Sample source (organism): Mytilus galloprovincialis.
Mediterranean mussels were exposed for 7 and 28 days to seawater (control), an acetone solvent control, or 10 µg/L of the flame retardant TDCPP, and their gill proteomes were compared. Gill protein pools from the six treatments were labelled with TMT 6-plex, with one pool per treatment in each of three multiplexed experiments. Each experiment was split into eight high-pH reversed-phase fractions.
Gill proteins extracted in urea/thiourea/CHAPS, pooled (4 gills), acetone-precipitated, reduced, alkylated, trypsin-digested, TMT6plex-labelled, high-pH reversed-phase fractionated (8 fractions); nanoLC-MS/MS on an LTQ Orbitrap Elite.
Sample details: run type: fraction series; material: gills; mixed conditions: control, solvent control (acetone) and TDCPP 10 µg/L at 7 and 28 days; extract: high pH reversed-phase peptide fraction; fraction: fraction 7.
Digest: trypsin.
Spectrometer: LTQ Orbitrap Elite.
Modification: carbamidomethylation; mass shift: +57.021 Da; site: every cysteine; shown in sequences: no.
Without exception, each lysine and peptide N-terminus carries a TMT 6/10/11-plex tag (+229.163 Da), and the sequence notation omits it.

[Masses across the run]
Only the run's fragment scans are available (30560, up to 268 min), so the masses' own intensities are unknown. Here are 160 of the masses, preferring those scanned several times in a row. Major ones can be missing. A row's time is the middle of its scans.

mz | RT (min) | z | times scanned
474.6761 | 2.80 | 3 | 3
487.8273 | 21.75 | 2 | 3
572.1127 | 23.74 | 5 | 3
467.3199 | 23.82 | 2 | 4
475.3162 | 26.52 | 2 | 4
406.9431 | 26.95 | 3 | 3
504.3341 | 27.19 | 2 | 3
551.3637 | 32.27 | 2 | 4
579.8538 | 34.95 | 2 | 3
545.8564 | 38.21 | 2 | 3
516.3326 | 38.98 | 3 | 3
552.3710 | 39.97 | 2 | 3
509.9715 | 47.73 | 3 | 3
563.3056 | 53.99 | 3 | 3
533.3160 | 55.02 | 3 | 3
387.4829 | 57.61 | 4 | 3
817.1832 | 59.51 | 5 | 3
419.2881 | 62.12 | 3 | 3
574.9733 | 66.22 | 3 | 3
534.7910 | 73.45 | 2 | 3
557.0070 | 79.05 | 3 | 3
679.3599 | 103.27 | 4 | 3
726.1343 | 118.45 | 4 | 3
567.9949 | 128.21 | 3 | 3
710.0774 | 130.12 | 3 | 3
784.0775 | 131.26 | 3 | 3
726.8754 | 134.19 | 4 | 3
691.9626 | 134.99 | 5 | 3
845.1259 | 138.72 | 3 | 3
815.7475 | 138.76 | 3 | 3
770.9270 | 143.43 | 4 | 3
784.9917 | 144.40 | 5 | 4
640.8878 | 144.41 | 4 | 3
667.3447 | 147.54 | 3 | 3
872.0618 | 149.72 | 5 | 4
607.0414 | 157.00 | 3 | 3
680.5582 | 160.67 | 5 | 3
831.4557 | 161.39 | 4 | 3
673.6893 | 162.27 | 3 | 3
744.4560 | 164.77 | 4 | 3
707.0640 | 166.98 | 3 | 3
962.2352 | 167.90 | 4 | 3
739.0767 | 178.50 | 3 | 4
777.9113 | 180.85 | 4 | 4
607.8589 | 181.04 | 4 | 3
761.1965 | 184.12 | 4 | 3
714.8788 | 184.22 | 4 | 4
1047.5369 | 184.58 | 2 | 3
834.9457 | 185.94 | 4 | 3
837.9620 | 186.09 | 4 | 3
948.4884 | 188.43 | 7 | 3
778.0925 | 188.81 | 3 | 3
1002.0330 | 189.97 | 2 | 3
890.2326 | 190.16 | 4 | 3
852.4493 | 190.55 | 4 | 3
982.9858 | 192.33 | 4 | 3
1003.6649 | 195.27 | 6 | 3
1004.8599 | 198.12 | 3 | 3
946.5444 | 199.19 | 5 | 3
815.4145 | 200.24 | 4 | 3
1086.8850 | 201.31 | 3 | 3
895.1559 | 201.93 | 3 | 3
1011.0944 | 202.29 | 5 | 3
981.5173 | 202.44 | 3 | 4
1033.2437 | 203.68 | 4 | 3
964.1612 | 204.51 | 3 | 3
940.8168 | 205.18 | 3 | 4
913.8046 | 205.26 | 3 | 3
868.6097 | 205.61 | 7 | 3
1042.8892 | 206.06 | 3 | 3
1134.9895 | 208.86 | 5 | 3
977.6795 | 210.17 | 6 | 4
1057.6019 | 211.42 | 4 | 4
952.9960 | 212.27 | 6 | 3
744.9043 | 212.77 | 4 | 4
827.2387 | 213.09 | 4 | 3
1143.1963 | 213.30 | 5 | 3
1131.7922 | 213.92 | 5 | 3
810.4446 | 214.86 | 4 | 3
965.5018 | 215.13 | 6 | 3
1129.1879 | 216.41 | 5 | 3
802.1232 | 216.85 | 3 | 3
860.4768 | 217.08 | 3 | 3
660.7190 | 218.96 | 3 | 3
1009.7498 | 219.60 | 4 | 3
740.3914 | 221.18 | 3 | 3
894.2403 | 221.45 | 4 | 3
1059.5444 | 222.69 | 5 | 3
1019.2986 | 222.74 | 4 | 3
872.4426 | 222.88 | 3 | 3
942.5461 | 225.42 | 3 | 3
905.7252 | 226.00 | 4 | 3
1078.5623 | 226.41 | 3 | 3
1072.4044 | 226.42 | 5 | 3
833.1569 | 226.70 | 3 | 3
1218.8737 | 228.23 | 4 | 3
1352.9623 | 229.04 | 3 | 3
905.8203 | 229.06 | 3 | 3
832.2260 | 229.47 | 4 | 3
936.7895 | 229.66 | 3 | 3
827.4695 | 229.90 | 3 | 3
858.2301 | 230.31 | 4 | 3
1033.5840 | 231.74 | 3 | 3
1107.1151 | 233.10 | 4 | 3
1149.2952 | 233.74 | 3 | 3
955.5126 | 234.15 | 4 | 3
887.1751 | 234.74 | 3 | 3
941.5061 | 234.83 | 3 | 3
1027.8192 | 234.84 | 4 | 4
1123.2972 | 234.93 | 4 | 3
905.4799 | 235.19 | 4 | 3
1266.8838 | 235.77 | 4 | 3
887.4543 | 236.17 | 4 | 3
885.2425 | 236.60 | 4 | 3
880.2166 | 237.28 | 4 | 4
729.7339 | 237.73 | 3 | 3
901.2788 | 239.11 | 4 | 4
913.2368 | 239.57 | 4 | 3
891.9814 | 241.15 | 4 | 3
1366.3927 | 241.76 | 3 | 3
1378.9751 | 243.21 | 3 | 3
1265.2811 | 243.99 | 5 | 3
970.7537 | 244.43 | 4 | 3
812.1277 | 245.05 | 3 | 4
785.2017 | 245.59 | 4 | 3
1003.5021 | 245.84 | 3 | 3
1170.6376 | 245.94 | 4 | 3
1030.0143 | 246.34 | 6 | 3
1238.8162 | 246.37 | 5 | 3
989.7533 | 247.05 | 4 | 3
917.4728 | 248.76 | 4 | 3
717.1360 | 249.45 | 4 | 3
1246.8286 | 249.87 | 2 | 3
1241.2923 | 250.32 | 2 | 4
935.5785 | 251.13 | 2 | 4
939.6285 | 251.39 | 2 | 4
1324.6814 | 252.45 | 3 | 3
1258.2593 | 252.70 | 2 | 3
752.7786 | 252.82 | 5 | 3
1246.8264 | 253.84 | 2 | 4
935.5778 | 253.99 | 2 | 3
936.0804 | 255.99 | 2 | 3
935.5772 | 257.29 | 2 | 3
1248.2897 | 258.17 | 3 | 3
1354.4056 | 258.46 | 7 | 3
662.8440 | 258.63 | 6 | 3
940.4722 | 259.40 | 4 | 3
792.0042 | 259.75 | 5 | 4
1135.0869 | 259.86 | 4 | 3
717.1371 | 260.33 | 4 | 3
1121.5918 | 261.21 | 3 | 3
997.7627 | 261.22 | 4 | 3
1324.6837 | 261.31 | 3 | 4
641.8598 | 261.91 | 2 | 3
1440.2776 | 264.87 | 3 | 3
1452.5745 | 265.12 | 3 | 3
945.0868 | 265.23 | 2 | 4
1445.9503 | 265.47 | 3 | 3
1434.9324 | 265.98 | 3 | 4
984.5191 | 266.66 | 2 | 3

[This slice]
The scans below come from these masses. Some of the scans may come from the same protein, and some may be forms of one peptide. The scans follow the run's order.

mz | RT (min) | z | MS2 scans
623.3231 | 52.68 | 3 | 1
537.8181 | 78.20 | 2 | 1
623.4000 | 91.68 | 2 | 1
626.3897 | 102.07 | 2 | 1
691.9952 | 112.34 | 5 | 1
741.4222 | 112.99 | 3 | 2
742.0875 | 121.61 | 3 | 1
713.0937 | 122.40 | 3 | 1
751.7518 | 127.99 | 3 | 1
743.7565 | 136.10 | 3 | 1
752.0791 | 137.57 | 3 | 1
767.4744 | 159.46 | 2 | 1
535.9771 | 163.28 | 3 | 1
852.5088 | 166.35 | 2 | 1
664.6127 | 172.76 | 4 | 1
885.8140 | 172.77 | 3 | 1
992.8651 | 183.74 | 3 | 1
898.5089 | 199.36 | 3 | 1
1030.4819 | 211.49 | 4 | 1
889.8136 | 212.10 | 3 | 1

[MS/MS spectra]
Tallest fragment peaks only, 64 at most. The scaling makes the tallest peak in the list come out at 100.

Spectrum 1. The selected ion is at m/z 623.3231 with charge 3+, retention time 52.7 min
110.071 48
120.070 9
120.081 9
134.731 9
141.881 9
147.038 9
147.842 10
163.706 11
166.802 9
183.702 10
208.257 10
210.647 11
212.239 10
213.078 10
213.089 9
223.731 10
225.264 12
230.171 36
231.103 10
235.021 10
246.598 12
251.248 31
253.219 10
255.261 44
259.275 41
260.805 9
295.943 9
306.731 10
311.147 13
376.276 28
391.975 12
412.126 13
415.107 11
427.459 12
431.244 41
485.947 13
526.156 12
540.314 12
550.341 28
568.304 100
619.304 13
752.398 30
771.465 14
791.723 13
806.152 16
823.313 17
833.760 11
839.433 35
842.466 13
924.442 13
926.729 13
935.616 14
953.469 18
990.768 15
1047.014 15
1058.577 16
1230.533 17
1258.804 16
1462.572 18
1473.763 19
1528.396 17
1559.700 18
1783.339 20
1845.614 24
What each peak is: y1 +K at 376.276, y3 +SS at 550.341, y5 +SD at 752.398, y6 +S at 839.433, y7 +N at 953.469, b2 +SN at 431.244, b3 +H at 568.304, a3 at 540.314, imm. H at 110.071, imm. F at 120.081, cleaved tag at 230.171
ID: SNHVTFNSSDSSK
P(correct): 99%

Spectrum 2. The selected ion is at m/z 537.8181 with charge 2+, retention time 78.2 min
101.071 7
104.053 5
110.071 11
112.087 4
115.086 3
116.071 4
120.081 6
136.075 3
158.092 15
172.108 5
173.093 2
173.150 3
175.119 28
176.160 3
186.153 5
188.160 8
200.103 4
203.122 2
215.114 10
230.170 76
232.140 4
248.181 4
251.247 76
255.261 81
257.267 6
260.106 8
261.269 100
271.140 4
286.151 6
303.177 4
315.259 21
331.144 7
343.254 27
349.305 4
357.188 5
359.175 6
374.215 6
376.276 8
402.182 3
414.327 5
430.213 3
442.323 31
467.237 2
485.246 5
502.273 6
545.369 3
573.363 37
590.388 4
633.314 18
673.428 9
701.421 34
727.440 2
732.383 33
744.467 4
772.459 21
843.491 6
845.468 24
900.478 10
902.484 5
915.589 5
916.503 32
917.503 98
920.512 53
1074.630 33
What each peak is: y1 +R at 175.119, y2 +G at 232.140, y3 +A at 303.177, y4 +A at 374.215, y5 +Q at 502.273, y6 +M at 633.314, y7 +V at 732.383, b1 +L at 343.254, b2 +V at 442.323, b3 +M at 573.363, b4 +Q at 701.421, b5 +A at 772.459, b6 +A at 843.491, y1-NH3 at 158.092, y2-NH3 at 215.114, y3-NH3 at 286.151, y4-NH3 at 357.188, y5-NH3 at 485.246, a1 at 315.259, a2 at 414.327, a3 at 545.369, a4 at 673.428, a5 at 744.467, precursor at 1074.630, AAG internal at 200.103, QAA internal at 271.140, MQA internal at 331.144, VMQ internal at 359.175, MQAA internal at 402.182, VMQA internal at 430.213, imm. Q at 101.071, imm. M at 104.053, imm. R-NH3 at 112.087, cleaved tag at 230.170
ID: LVMQAAGR
P(correct): 99%

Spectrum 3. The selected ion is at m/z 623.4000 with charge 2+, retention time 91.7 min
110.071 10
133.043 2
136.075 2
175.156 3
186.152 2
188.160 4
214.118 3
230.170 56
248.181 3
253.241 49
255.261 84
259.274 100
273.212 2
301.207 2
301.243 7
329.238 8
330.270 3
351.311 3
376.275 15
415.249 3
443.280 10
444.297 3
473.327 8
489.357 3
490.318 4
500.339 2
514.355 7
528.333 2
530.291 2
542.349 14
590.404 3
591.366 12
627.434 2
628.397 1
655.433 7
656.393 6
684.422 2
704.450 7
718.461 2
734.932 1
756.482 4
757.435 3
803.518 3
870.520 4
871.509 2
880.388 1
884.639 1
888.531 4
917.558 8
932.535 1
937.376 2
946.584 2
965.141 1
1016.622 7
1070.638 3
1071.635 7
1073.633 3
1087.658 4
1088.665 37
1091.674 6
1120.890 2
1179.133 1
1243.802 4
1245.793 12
What each peak is: y1 +K at 376.275, y2 +N at 490.318, y3 +T at 591.366, y4 +I at 704.450, y5 +V at 803.518, y6 +N at 917.558, b1 +V at 329.238, b2 +N at 443.280, b3 +V at 542.349, b4 +I at 655.433, b5 +T at 756.482, b6 +N at 870.520, a1 at 301.243, a3 at 514.355, a4 at 627.434, precursor at 1245.793, cleaved tag at 230.170
ID: VNVITNK
P(correct): 99%

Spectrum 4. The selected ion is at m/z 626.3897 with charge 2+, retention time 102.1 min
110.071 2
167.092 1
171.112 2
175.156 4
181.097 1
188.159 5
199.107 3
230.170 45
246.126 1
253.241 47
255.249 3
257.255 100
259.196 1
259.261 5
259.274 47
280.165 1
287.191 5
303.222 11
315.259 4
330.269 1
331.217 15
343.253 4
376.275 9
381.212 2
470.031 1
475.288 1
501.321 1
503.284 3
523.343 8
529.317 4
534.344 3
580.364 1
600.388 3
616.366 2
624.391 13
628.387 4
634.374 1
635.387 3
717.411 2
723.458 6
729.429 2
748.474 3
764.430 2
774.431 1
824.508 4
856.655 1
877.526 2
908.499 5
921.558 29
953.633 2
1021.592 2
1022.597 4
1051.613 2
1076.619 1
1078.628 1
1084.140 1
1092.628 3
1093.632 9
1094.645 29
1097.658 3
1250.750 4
What each peak is: y1 +K at 376.275, y3 +GT at 534.344, y4 +T at 635.387, y5 +L at 748.474, y6 +C at 908.499, b1 +L at 343.253, b2 +C at 503.284, b3 +L at 616.366, b4 +T at 717.411, b5 +G at 774.431, a1 at 315.259, a2 at 475.288, precursor at 1250.750, cleaved tag at 230.170
ID: LCLTGTK as its M+1 isotope
P(correct): 85%

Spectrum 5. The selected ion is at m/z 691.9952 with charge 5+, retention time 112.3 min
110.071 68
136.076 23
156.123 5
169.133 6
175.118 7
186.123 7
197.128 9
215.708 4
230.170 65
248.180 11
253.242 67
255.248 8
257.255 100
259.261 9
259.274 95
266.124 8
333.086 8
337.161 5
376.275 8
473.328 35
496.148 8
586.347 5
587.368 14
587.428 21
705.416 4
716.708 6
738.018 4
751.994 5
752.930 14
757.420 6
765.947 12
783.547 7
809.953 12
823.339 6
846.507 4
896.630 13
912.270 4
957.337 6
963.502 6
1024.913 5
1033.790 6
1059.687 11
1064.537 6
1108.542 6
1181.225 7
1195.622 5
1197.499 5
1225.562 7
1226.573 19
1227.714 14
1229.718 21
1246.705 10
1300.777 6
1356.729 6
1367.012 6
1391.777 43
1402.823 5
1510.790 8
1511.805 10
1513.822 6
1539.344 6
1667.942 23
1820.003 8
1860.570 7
What each peak is: y1 +K at 376.275, y2 +P at 473.328, y3 +N at 587.368, y8 at 1402.823, y9++ +Q at 765.947, y10 +H at 1667.942, b1 +K at 587.428, b3 +PV at 783.547, b4 +I at 896.630, b5 +Y at 1059.687, b8 +CGD at 1391.777, b9++ +L at 752.930, b10++ +N at 809.953, CGD internal at 333.086, AHQ internal at 337.161, YCGD internal at 496.148, imm. H at 110.071, imm. Y at 136.076, cleaved tag at 230.170
ID: KPVIYCGDLNVAHQETDLKNPK
P(correct): 99%

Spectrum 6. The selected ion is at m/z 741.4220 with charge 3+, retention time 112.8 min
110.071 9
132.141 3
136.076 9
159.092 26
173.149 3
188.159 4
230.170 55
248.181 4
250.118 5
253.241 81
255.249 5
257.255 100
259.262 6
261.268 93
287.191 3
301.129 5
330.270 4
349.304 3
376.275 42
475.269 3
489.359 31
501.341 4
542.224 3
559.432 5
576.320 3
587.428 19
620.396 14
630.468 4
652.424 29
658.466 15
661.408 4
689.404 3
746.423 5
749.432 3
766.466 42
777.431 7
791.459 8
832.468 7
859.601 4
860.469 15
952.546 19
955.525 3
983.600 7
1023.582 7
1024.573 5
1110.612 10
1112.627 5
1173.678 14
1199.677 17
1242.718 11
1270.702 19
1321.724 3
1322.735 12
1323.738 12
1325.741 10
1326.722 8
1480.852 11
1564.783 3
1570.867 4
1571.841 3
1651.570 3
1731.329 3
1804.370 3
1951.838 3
What each peak is: y1 +K at 376.275, y2 +L at 489.359, y3 +Y at 652.424, y4 +N at 766.466, y5 +W at 952.546, y6 +A at 1023.582, y7 +S at 1110.612, y11 at 1564.783, b1 +K at 587.428, b2 +A at 658.466, b5 +PNN at 983.600, b7 +ES at 1199.677, b8 +A at 1270.702, y4-NH3 at 749.432, a1 at 559.432, a2 at 630.468, a8 at 1242.718, PNNES internal at 542.224, imm. Y at 136.076, imm. W at 159.092, cleaved tag at 230.170
ID: KAPNNESAWNYLK
P(correct): 99%

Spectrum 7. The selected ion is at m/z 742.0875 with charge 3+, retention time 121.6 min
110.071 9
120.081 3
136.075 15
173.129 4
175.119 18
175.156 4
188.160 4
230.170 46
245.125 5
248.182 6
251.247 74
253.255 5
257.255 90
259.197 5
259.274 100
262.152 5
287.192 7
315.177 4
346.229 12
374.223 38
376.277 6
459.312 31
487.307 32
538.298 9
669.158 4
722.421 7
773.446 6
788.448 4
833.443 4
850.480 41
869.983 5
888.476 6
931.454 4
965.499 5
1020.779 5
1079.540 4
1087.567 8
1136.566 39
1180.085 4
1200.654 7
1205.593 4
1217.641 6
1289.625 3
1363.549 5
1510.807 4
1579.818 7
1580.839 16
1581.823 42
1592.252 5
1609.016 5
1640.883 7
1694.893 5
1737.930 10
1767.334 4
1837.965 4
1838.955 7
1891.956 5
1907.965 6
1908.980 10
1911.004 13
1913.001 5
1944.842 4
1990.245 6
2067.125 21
What each peak is: y1 +R at 175.119, y2 +S at 262.152, y4 +YI at 538.298, y6 +AI at 722.421, y7 +Q at 850.480, y8 +D at 965.499, y9 +N at 1079.540, y10 +G at 1136.566, y12 +FK at 1640.883, y13 +P at 1737.930, b1 +G at 287.192, b2 +S at 374.223, b3 +I at 487.307, y2-NH3 at 245.125, y7-NH3 at 833.443, a1 at 259.197, a2 at 346.229, a3 at 459.312, PFKGN internal at 773.446, PFKGND internal at 888.476, imm. F at 120.081, imm. Y at 136.075, cleaved tag at 230.170
ID: GSIPFKGNDQAIYISR
P(correct): 99%

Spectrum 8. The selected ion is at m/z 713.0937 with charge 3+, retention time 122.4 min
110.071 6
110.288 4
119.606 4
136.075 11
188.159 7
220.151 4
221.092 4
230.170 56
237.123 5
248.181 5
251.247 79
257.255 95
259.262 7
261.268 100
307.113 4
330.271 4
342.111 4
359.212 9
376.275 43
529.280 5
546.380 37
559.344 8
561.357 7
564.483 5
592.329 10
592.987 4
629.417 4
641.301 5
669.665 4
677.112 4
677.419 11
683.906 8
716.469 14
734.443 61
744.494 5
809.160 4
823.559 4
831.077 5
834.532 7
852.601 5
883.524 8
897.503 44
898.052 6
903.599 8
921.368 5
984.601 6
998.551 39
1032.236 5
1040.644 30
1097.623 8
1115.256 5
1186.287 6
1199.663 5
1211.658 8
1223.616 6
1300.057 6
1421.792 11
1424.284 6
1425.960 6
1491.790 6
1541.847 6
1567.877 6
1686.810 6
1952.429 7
What each peak is: y1 +K at 376.275, y3 +GI at 546.380, y4 +M at 677.419, y5 +G at 734.443, y6 +Y at 897.503, y7 +T at 998.551, y8 +V at 1097.623, y9 +N at 1211.658, y11 +PI at 1421.792, b1 +E at 359.212, b2 +K at 716.469, b5 +PIN at 1040.644, b6-H2O++ at 561.357, imm. Y at 136.075, cleaved tag at 230.170
ID: EKPINVTYGMGIK
P(correct): 99%

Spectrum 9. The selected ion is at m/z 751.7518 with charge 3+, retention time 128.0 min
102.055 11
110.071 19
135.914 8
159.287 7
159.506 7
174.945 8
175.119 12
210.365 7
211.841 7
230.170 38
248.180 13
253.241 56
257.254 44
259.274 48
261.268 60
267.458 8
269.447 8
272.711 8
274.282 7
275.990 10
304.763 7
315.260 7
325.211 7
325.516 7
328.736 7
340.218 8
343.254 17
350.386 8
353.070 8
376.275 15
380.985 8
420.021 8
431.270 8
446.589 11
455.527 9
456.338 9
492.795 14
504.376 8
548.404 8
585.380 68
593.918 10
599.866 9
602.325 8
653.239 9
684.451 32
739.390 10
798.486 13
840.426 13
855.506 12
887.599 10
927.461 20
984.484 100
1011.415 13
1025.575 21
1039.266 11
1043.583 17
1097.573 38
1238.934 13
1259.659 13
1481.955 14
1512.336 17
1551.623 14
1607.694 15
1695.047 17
What each peak is: y1 +R at 175.119, y5 at 602.325, y6 +H at 739.390, y7 +T at 840.426, y8 +S at 927.461, y9 +G at 984.484, y10 +I at 1097.573, b1 +I at 343.254, b2 +L at 456.338, b3 +E at 585.380, b4 +V at 684.451, b5 +N at 798.486, b6 +G at 855.506, b8 +TS at 1043.583, b8-H2O at 1025.575, a1 at 315.260, imm. E at 102.055, imm. H at 110.071, cleaved tag at 230.170
ID: ILEVNGTSLIGSTHQEAVR
P(correct): 99%

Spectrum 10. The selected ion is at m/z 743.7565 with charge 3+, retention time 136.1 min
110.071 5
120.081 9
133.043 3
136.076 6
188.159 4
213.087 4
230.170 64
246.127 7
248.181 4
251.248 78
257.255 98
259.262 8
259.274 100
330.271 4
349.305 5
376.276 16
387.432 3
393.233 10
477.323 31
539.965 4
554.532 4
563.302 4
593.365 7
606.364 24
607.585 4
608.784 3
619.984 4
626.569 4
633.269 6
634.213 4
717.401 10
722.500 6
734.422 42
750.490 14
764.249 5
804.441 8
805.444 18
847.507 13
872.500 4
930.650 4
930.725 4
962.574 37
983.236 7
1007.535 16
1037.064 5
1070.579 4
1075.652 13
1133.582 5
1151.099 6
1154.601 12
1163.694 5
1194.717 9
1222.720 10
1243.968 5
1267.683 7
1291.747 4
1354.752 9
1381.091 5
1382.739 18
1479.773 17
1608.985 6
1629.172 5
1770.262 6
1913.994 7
What each peak is: y1 +K at 376.276, y2 +T at 477.323, y3 +E at 606.364, y4 +Q at 734.422, y5 +I at 847.507, y6 +C at 1007.535, y7 +F at 1154.601, y8 +I at 1267.683, y10 +PD at 1479.773, b1 +Y at 393.233, b2 +K at 750.490, b4 +PD at 962.574, b5 +I at 1075.652, b6 +F at 1222.720, b7 +C at 1382.739, y4-NH3 at 717.401, a2 at 722.500, a7 at 1354.752, PDIFC internal at 633.269, imm. F at 120.081, imm. C(cam) at 133.043, imm. Y at 136.076, cleaved tag at 230.170
ID: YKPDIFCIQETK
P(correct): 99%

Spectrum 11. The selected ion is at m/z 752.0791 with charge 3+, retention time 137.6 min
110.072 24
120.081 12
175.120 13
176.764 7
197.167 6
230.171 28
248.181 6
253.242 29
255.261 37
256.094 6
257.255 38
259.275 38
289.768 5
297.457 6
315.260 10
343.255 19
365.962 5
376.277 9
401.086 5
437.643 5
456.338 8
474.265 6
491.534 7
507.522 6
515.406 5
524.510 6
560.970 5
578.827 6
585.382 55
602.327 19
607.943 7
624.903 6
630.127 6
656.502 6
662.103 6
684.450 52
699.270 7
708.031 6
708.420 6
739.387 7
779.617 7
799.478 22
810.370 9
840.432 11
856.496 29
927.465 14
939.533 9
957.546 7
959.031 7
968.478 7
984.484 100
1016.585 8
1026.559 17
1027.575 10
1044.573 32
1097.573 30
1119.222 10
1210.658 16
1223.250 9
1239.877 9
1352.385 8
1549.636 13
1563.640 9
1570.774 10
Against scan 9, the neutral mass is about 0.98 Da heavier. Shared peaks include that scan's b4, y1, y5, y6, y7, y8, y9 and y10. Moved by the same mass: scan 9's b5 to 799.478, b6 to 856.496, b8 to 1044.573.
What each peak is: y1 +R at 175.120, y4 +EAV at 474.265, y5 +Q at 602.327, y6 +H at 739.387, y7 +T at 840.432, y8 +S at 927.465, y9 +G at 984.484, y10 +I at 1097.573, y11 +L at 1210.658, y15 at 1570.774, b1 +I at 343.255, b2 +L at 456.338, b3 +E at 585.382, b4 +V at 684.450, b5 +N[Deamidated] at 799.478, b6 +G at 856.496, b7 +T at 957.546, b8 +S at 1044.573, b7-H2O at 939.533, b8-H2O at 1026.559, a1 at 315.260, a8 at 1016.585, imm. H at 110.072, cleaved tag at 230.171
ID: ILEVN[Deamidated]GTSLIGSTHQEAVR
P(correct): 99%

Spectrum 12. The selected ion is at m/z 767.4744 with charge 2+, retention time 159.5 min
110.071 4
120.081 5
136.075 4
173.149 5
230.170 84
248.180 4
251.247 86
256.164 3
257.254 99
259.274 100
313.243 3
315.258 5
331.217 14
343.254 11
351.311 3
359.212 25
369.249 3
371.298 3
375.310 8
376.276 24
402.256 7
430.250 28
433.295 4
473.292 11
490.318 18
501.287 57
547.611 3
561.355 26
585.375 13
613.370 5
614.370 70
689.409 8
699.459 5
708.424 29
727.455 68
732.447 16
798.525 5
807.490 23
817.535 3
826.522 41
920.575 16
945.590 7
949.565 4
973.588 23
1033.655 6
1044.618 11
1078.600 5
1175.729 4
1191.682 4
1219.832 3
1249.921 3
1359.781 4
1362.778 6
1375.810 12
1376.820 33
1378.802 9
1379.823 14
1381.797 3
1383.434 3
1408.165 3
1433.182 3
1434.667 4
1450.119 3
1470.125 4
What each peak is: y1 +K at 376.276, y2 +N at 490.318, y3 +A at 561.355, y4 +F at 708.424, y5 +V at 807.490, y6 +L at 920.575, y7 +L at 1033.655, y9 +AA at 1175.729, b1 +E at 359.212, b2 +A at 430.250, b3 +A at 501.287, b4 +L at 614.370, b5 +L at 727.455, b6 +V at 826.522, b7 +F at 973.588, b8 +A at 1044.618, a1 at 331.217, a2 at 402.256, a3 at 473.292, a5 at 699.459, a6 at 798.525, a7 at 945.590, AAL internal at 256.164, AALL internal at 369.249, imm. F at 120.081, cleaved tag at 230.170
ID: EAALLVFANK
P(correct): 99%

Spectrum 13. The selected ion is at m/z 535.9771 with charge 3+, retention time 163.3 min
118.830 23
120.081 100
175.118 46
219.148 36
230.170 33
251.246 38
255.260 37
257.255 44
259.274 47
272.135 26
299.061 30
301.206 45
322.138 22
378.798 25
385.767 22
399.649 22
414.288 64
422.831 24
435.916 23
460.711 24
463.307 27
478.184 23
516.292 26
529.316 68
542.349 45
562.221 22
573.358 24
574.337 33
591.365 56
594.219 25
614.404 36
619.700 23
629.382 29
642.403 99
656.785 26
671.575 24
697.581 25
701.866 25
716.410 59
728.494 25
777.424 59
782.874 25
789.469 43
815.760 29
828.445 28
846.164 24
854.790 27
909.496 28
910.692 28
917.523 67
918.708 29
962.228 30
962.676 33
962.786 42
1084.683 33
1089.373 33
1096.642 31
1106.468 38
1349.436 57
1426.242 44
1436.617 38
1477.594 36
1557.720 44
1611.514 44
What each peak is: y1 +R at 175.118, y6 at 777.424, b1 +A at 301.206, b2 +L at 414.288, b3 +Q at 542.349, b4 +S at 629.382, b5 +S at 716.410, y2-NH3 at 272.135, imm. F at 120.081, cleaved tag at 230.170
ID: ALQSSLEIFVNR
P(correct): 99%

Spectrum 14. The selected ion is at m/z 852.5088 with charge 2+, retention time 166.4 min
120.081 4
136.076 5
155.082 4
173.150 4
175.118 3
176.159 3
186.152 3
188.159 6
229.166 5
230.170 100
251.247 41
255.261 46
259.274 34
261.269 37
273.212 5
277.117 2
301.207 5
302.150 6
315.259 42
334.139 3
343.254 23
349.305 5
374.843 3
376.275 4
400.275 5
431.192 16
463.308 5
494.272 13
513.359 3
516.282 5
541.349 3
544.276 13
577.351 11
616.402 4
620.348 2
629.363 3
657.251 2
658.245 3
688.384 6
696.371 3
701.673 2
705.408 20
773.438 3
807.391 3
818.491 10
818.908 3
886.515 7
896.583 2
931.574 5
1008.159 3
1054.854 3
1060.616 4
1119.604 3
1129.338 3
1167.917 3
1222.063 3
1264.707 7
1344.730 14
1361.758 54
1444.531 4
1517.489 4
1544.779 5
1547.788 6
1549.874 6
What each peak is: y1 +K at 376.275, y2 +S at 463.308, y3 +N at 577.351, y4 +Q at 705.408, y5 +I at 818.491, y6 +L at 931.574, y7 +E at 1060.616, y9 +GF at 1264.707, y10 +P at 1361.758, b1 +I at 343.254, b5 at 773.438, b6 +L at 886.515, y4-NH3 at 688.384, y10-NH3 at 1344.730, a1 at 315.259, PGF internal at 302.150, GFE internal at 334.139, PGFE internal at 431.192, PGFEL internal at 544.276, imm. F at 120.081, cleaved tag at 230.170
ID: IPGFELIQNSK
P(correct): 99%

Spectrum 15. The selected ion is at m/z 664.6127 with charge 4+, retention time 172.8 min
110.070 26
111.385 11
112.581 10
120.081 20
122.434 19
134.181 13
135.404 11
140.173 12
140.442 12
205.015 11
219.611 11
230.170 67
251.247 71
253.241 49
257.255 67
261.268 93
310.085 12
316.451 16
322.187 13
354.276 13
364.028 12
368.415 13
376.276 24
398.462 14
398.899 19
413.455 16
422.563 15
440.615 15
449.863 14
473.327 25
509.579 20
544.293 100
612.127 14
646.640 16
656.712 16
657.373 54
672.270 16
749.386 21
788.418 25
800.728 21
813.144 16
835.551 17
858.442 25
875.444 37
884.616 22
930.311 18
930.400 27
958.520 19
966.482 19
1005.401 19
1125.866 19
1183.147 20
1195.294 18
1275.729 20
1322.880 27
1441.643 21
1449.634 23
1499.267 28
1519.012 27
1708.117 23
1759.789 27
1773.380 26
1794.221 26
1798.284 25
What each peak is: y1 +K at 376.276, y2 +P at 473.327, b3 +AQD at 544.293, b4 +L at 657.373, b5 +M at 788.418, b6 +S at 875.444, imm. F at 120.081, cleaved tag at 230.170
ID: AQDLMSLGGADFMQMKPK
P(correct): 90%

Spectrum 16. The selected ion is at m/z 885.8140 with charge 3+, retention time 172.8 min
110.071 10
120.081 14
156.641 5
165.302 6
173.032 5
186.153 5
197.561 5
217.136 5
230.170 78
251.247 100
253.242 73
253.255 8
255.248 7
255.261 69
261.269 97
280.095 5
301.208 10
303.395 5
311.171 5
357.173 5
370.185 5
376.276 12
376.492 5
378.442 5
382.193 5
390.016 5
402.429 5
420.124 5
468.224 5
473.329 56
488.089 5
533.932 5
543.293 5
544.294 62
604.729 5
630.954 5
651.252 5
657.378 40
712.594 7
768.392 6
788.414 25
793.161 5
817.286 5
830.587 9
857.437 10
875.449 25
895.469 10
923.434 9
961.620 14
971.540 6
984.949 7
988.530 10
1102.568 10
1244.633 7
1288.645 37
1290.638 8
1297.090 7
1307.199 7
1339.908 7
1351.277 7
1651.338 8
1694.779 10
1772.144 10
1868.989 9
The same neutral mass as scan 15, in a different charge state and at about the same time. Shared peaks include scan 15's b3, b4, b5, b6, y1 and y2.
What each peak is: y1 +K at 376.276, y2 +P at 473.329, y3 +K at 830.587, y4 +M at 961.620, b1 +A at 301.208, b3 +QD at 544.294, b4 +L at 657.378, b5 +M at 788.414, b6 +S at 875.449, b7 +L at 988.530, b9 +GG at 1102.568, b11 +AD at 1288.645, b6-H2O at 857.437, imm. F at 120.081, cleaved tag at 230.170
ID: AQDLMSLGGADFMQMKPK
P(correct): 99%

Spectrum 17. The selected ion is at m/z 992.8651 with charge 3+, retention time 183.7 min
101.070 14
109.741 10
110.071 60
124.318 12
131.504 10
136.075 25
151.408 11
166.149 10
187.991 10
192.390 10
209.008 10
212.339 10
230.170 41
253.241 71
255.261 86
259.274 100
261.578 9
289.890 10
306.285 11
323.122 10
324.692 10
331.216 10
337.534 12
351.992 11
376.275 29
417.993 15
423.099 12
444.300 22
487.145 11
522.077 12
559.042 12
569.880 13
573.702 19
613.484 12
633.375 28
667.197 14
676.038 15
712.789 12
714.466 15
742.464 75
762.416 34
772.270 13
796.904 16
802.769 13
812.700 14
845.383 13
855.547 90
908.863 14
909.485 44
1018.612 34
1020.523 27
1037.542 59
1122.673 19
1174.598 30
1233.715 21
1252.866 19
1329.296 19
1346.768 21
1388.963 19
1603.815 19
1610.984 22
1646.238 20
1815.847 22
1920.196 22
What each peak is: y1 +K at 376.275, y3 +QE at 633.375, y4 +E at 762.416, y5 +F at 909.485, y6 +Q at 1037.542, y7 +H at 1174.598, b1 +T at 331.216, b2 +L at 444.300, b5 +IGQ at 742.464, b6 +L at 855.547, b7 +Y at 1018.612, y6-NH3 at 1020.523, a5 at 714.466, imm. Q at 101.070, imm. H at 110.071, imm. Y at 136.075, cleaved tag at 230.170
ID: TLIGQLYSQLNVDQHQFEQEK
P(correct): 99%

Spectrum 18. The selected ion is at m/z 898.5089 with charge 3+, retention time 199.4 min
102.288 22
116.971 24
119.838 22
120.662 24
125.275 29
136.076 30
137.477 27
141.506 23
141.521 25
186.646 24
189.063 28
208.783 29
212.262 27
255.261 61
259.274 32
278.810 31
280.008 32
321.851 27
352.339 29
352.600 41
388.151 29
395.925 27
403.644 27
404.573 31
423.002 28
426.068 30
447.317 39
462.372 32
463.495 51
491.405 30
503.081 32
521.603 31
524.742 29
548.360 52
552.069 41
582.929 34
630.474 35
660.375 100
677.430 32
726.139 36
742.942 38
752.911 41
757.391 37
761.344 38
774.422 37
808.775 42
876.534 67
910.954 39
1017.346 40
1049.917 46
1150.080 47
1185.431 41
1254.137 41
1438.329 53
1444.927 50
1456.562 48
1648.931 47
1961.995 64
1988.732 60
What each peak is: y2 +AK at 447.317, y3 +T at 548.360, y6 +QSL at 876.534, b4 at 660.375, b5 +N at 774.422, b5-NH3 at 757.391, imm. Y at 136.076
ID: TTLDNPTTVQYAGLIQSLTAK
P(correct): 90%

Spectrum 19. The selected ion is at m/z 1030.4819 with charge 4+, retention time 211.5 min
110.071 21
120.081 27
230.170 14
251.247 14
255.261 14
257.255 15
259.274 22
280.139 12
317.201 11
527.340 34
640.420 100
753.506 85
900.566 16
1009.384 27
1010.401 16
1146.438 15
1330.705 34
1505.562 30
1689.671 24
What each peak is: y9 at 1009.384, y10 +H at 1146.438, y13 +MNN at 1505.562, y15 +AI at 1689.671, b1 +S at 317.201, b3 +PL at 527.340, b4 +I at 640.420, b5 +I at 753.506, b6 +F at 900.566, b10 at 1330.705, AHA internal at 280.139, imm. H at 110.071, imm. F at 120.081, cleaved tag at 230.170
ID: SPLIIFEDADLDTAAYWAHAAIMNNHGQNCCAGSR
P(correct): 90%

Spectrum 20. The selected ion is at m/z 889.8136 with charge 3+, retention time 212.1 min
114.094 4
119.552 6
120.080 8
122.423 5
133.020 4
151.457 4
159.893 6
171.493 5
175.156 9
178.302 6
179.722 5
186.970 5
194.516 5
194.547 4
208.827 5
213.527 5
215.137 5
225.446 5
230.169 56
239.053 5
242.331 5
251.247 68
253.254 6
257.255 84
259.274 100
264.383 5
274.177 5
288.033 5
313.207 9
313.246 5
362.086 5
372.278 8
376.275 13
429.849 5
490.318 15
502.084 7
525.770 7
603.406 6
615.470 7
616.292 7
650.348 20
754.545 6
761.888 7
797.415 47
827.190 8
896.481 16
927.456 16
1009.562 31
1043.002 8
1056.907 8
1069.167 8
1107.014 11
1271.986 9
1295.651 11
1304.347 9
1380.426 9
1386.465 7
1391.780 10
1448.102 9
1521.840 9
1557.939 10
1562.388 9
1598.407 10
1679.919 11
What each peak is: y1 +K at 376.275, y2 +N at 490.318, y3 +C at 650.348, y4 +F at 797.415, y5 +V at 896.481, y6 +L at 1009.562, b6-CH4SO at 927.456, imm. F at 120.080, cleaved tag at 230.169
ID: M[Oxidation]LQEDELRDAVLLVFCNK
P(correct): 90%

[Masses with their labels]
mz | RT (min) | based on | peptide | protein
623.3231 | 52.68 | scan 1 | SNHVTFNSSDSSK | Protein scribble (A0A8B6F0T3)
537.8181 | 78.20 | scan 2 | LVMQAAGR | Omega-crystallin (A0A8B6GTS1)
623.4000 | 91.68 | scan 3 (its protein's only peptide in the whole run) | VNVITNK | Lipoxygenase homology domain-containing protein 1 (A0A8B6EAR2) (rests on one peptide)
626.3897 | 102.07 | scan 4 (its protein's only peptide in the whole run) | LCLTGTK as its M+1 isotope | 2Fe-2S ferredoxin-type domain-containing protein (A0A8B6GV02) (rests on one peptide)
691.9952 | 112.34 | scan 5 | KPVIYCGDLNVAHQETDLKNPK | DNA-(apurinic or apyrimidinic site) endonuclease (A0A8B6E5F8)
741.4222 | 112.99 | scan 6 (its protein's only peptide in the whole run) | KAPNNESAWNYLK | Protein farnesyltransferase/geranylgeranyltransferase type-1 subunit alpha (A0A8B6D1H1) (rests on one peptide)
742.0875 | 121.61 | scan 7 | GSIPFKGNDQAIYISR | Protein scribble (A0A8B6F0T3)
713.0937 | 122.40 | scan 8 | EKPINVTYGMGIK | DNA-(apurinic or apyrimidinic site) endonuclease (A0A8B6E5F8)
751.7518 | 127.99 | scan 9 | ILEVNGTSLIGSTHQEAVR | Protein scribble (A0A8B6F0T3)
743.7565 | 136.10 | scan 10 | YKPDIFCIQETK | DNA-(apurinic or apyrimidinic site) endonuclease (A0A8B6E5F8)
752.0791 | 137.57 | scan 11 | ILEVN[Deamidated]GTSLIGSTHQEAVR | Protein scribble (A0A8B6F0T3)
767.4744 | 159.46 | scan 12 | EAALLVFANK | ADP-ribosylation factor 1 (A0A8B6D0Q7)
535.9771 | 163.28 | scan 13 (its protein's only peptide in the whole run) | ALQSSLEIFVNR | Hepatocyte growth factor-regulated tyrosine kinase substrate (A0A8B6F6I4) (rests on one peptide)
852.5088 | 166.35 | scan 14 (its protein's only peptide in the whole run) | IPGFELIQNSK | Reelin domain-containing protein (A0A3L5TUU4) (rests on one peptide)
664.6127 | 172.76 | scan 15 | AQDLMSLGGADFMQMKPK | ADP-ribosylation factor 1 (A0A8B6D0Q7)
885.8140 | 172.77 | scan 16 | AQDLMSLGGADFMQMKPK | ADP-ribosylation factor 1 (A0A8B6D0Q7)
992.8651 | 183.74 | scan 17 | TLIGQLYSQLNVDQHQFEQEK | Calcium uniporter protein (A0A8B6EVC3)
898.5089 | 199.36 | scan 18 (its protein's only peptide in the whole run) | TTLDNPTTVQYAGLIQSLTAK | Roadblock/LAMTOR2 domain-containing protein (A0A3L5TS79) (rests on one peptide)
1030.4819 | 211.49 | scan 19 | SPLIIFEDADLDTAAYWAHAAIMNNHGQNCCAGSR | Omega-crystallin (A0A8B6GTS1)
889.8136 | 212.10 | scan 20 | M[Oxidation]LQEDELRDAVLLVFCNK | a variant or close relative of ADP-ribosylation factor 1 (A0A8B6D0Q7)

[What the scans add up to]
- Scans 1, 7, 9 and 11: 3 peptides of Protein scribble (MGAL_10B085492, A0A8B6F0T3). These scans cover residues 655-670, 921-933 and 1090-1108 of its 1525 residues.
- Scans 2 and 19: 2 peptides of Omega-crystallin (MGAL_10B070892, A0A8B6GTS1). These scans cover residues 247-254 and 268-302 of its 495 residues.
- Scans 5, 8 and 10: 3 peptides of DNA-(apurinic or apyrimidinic site) endonuclease (MGAL_10B004825, A0A8B6E5F8). These scans cover residues 124-135, 171-183 and 238-259 of its 353 residues.
- Scans 12, 15, 16 and 20: 3 peptides of ADP-ribosylation factor 1 (MGAL_10B027384, A0A8B6D0Q7) or of its close relatives.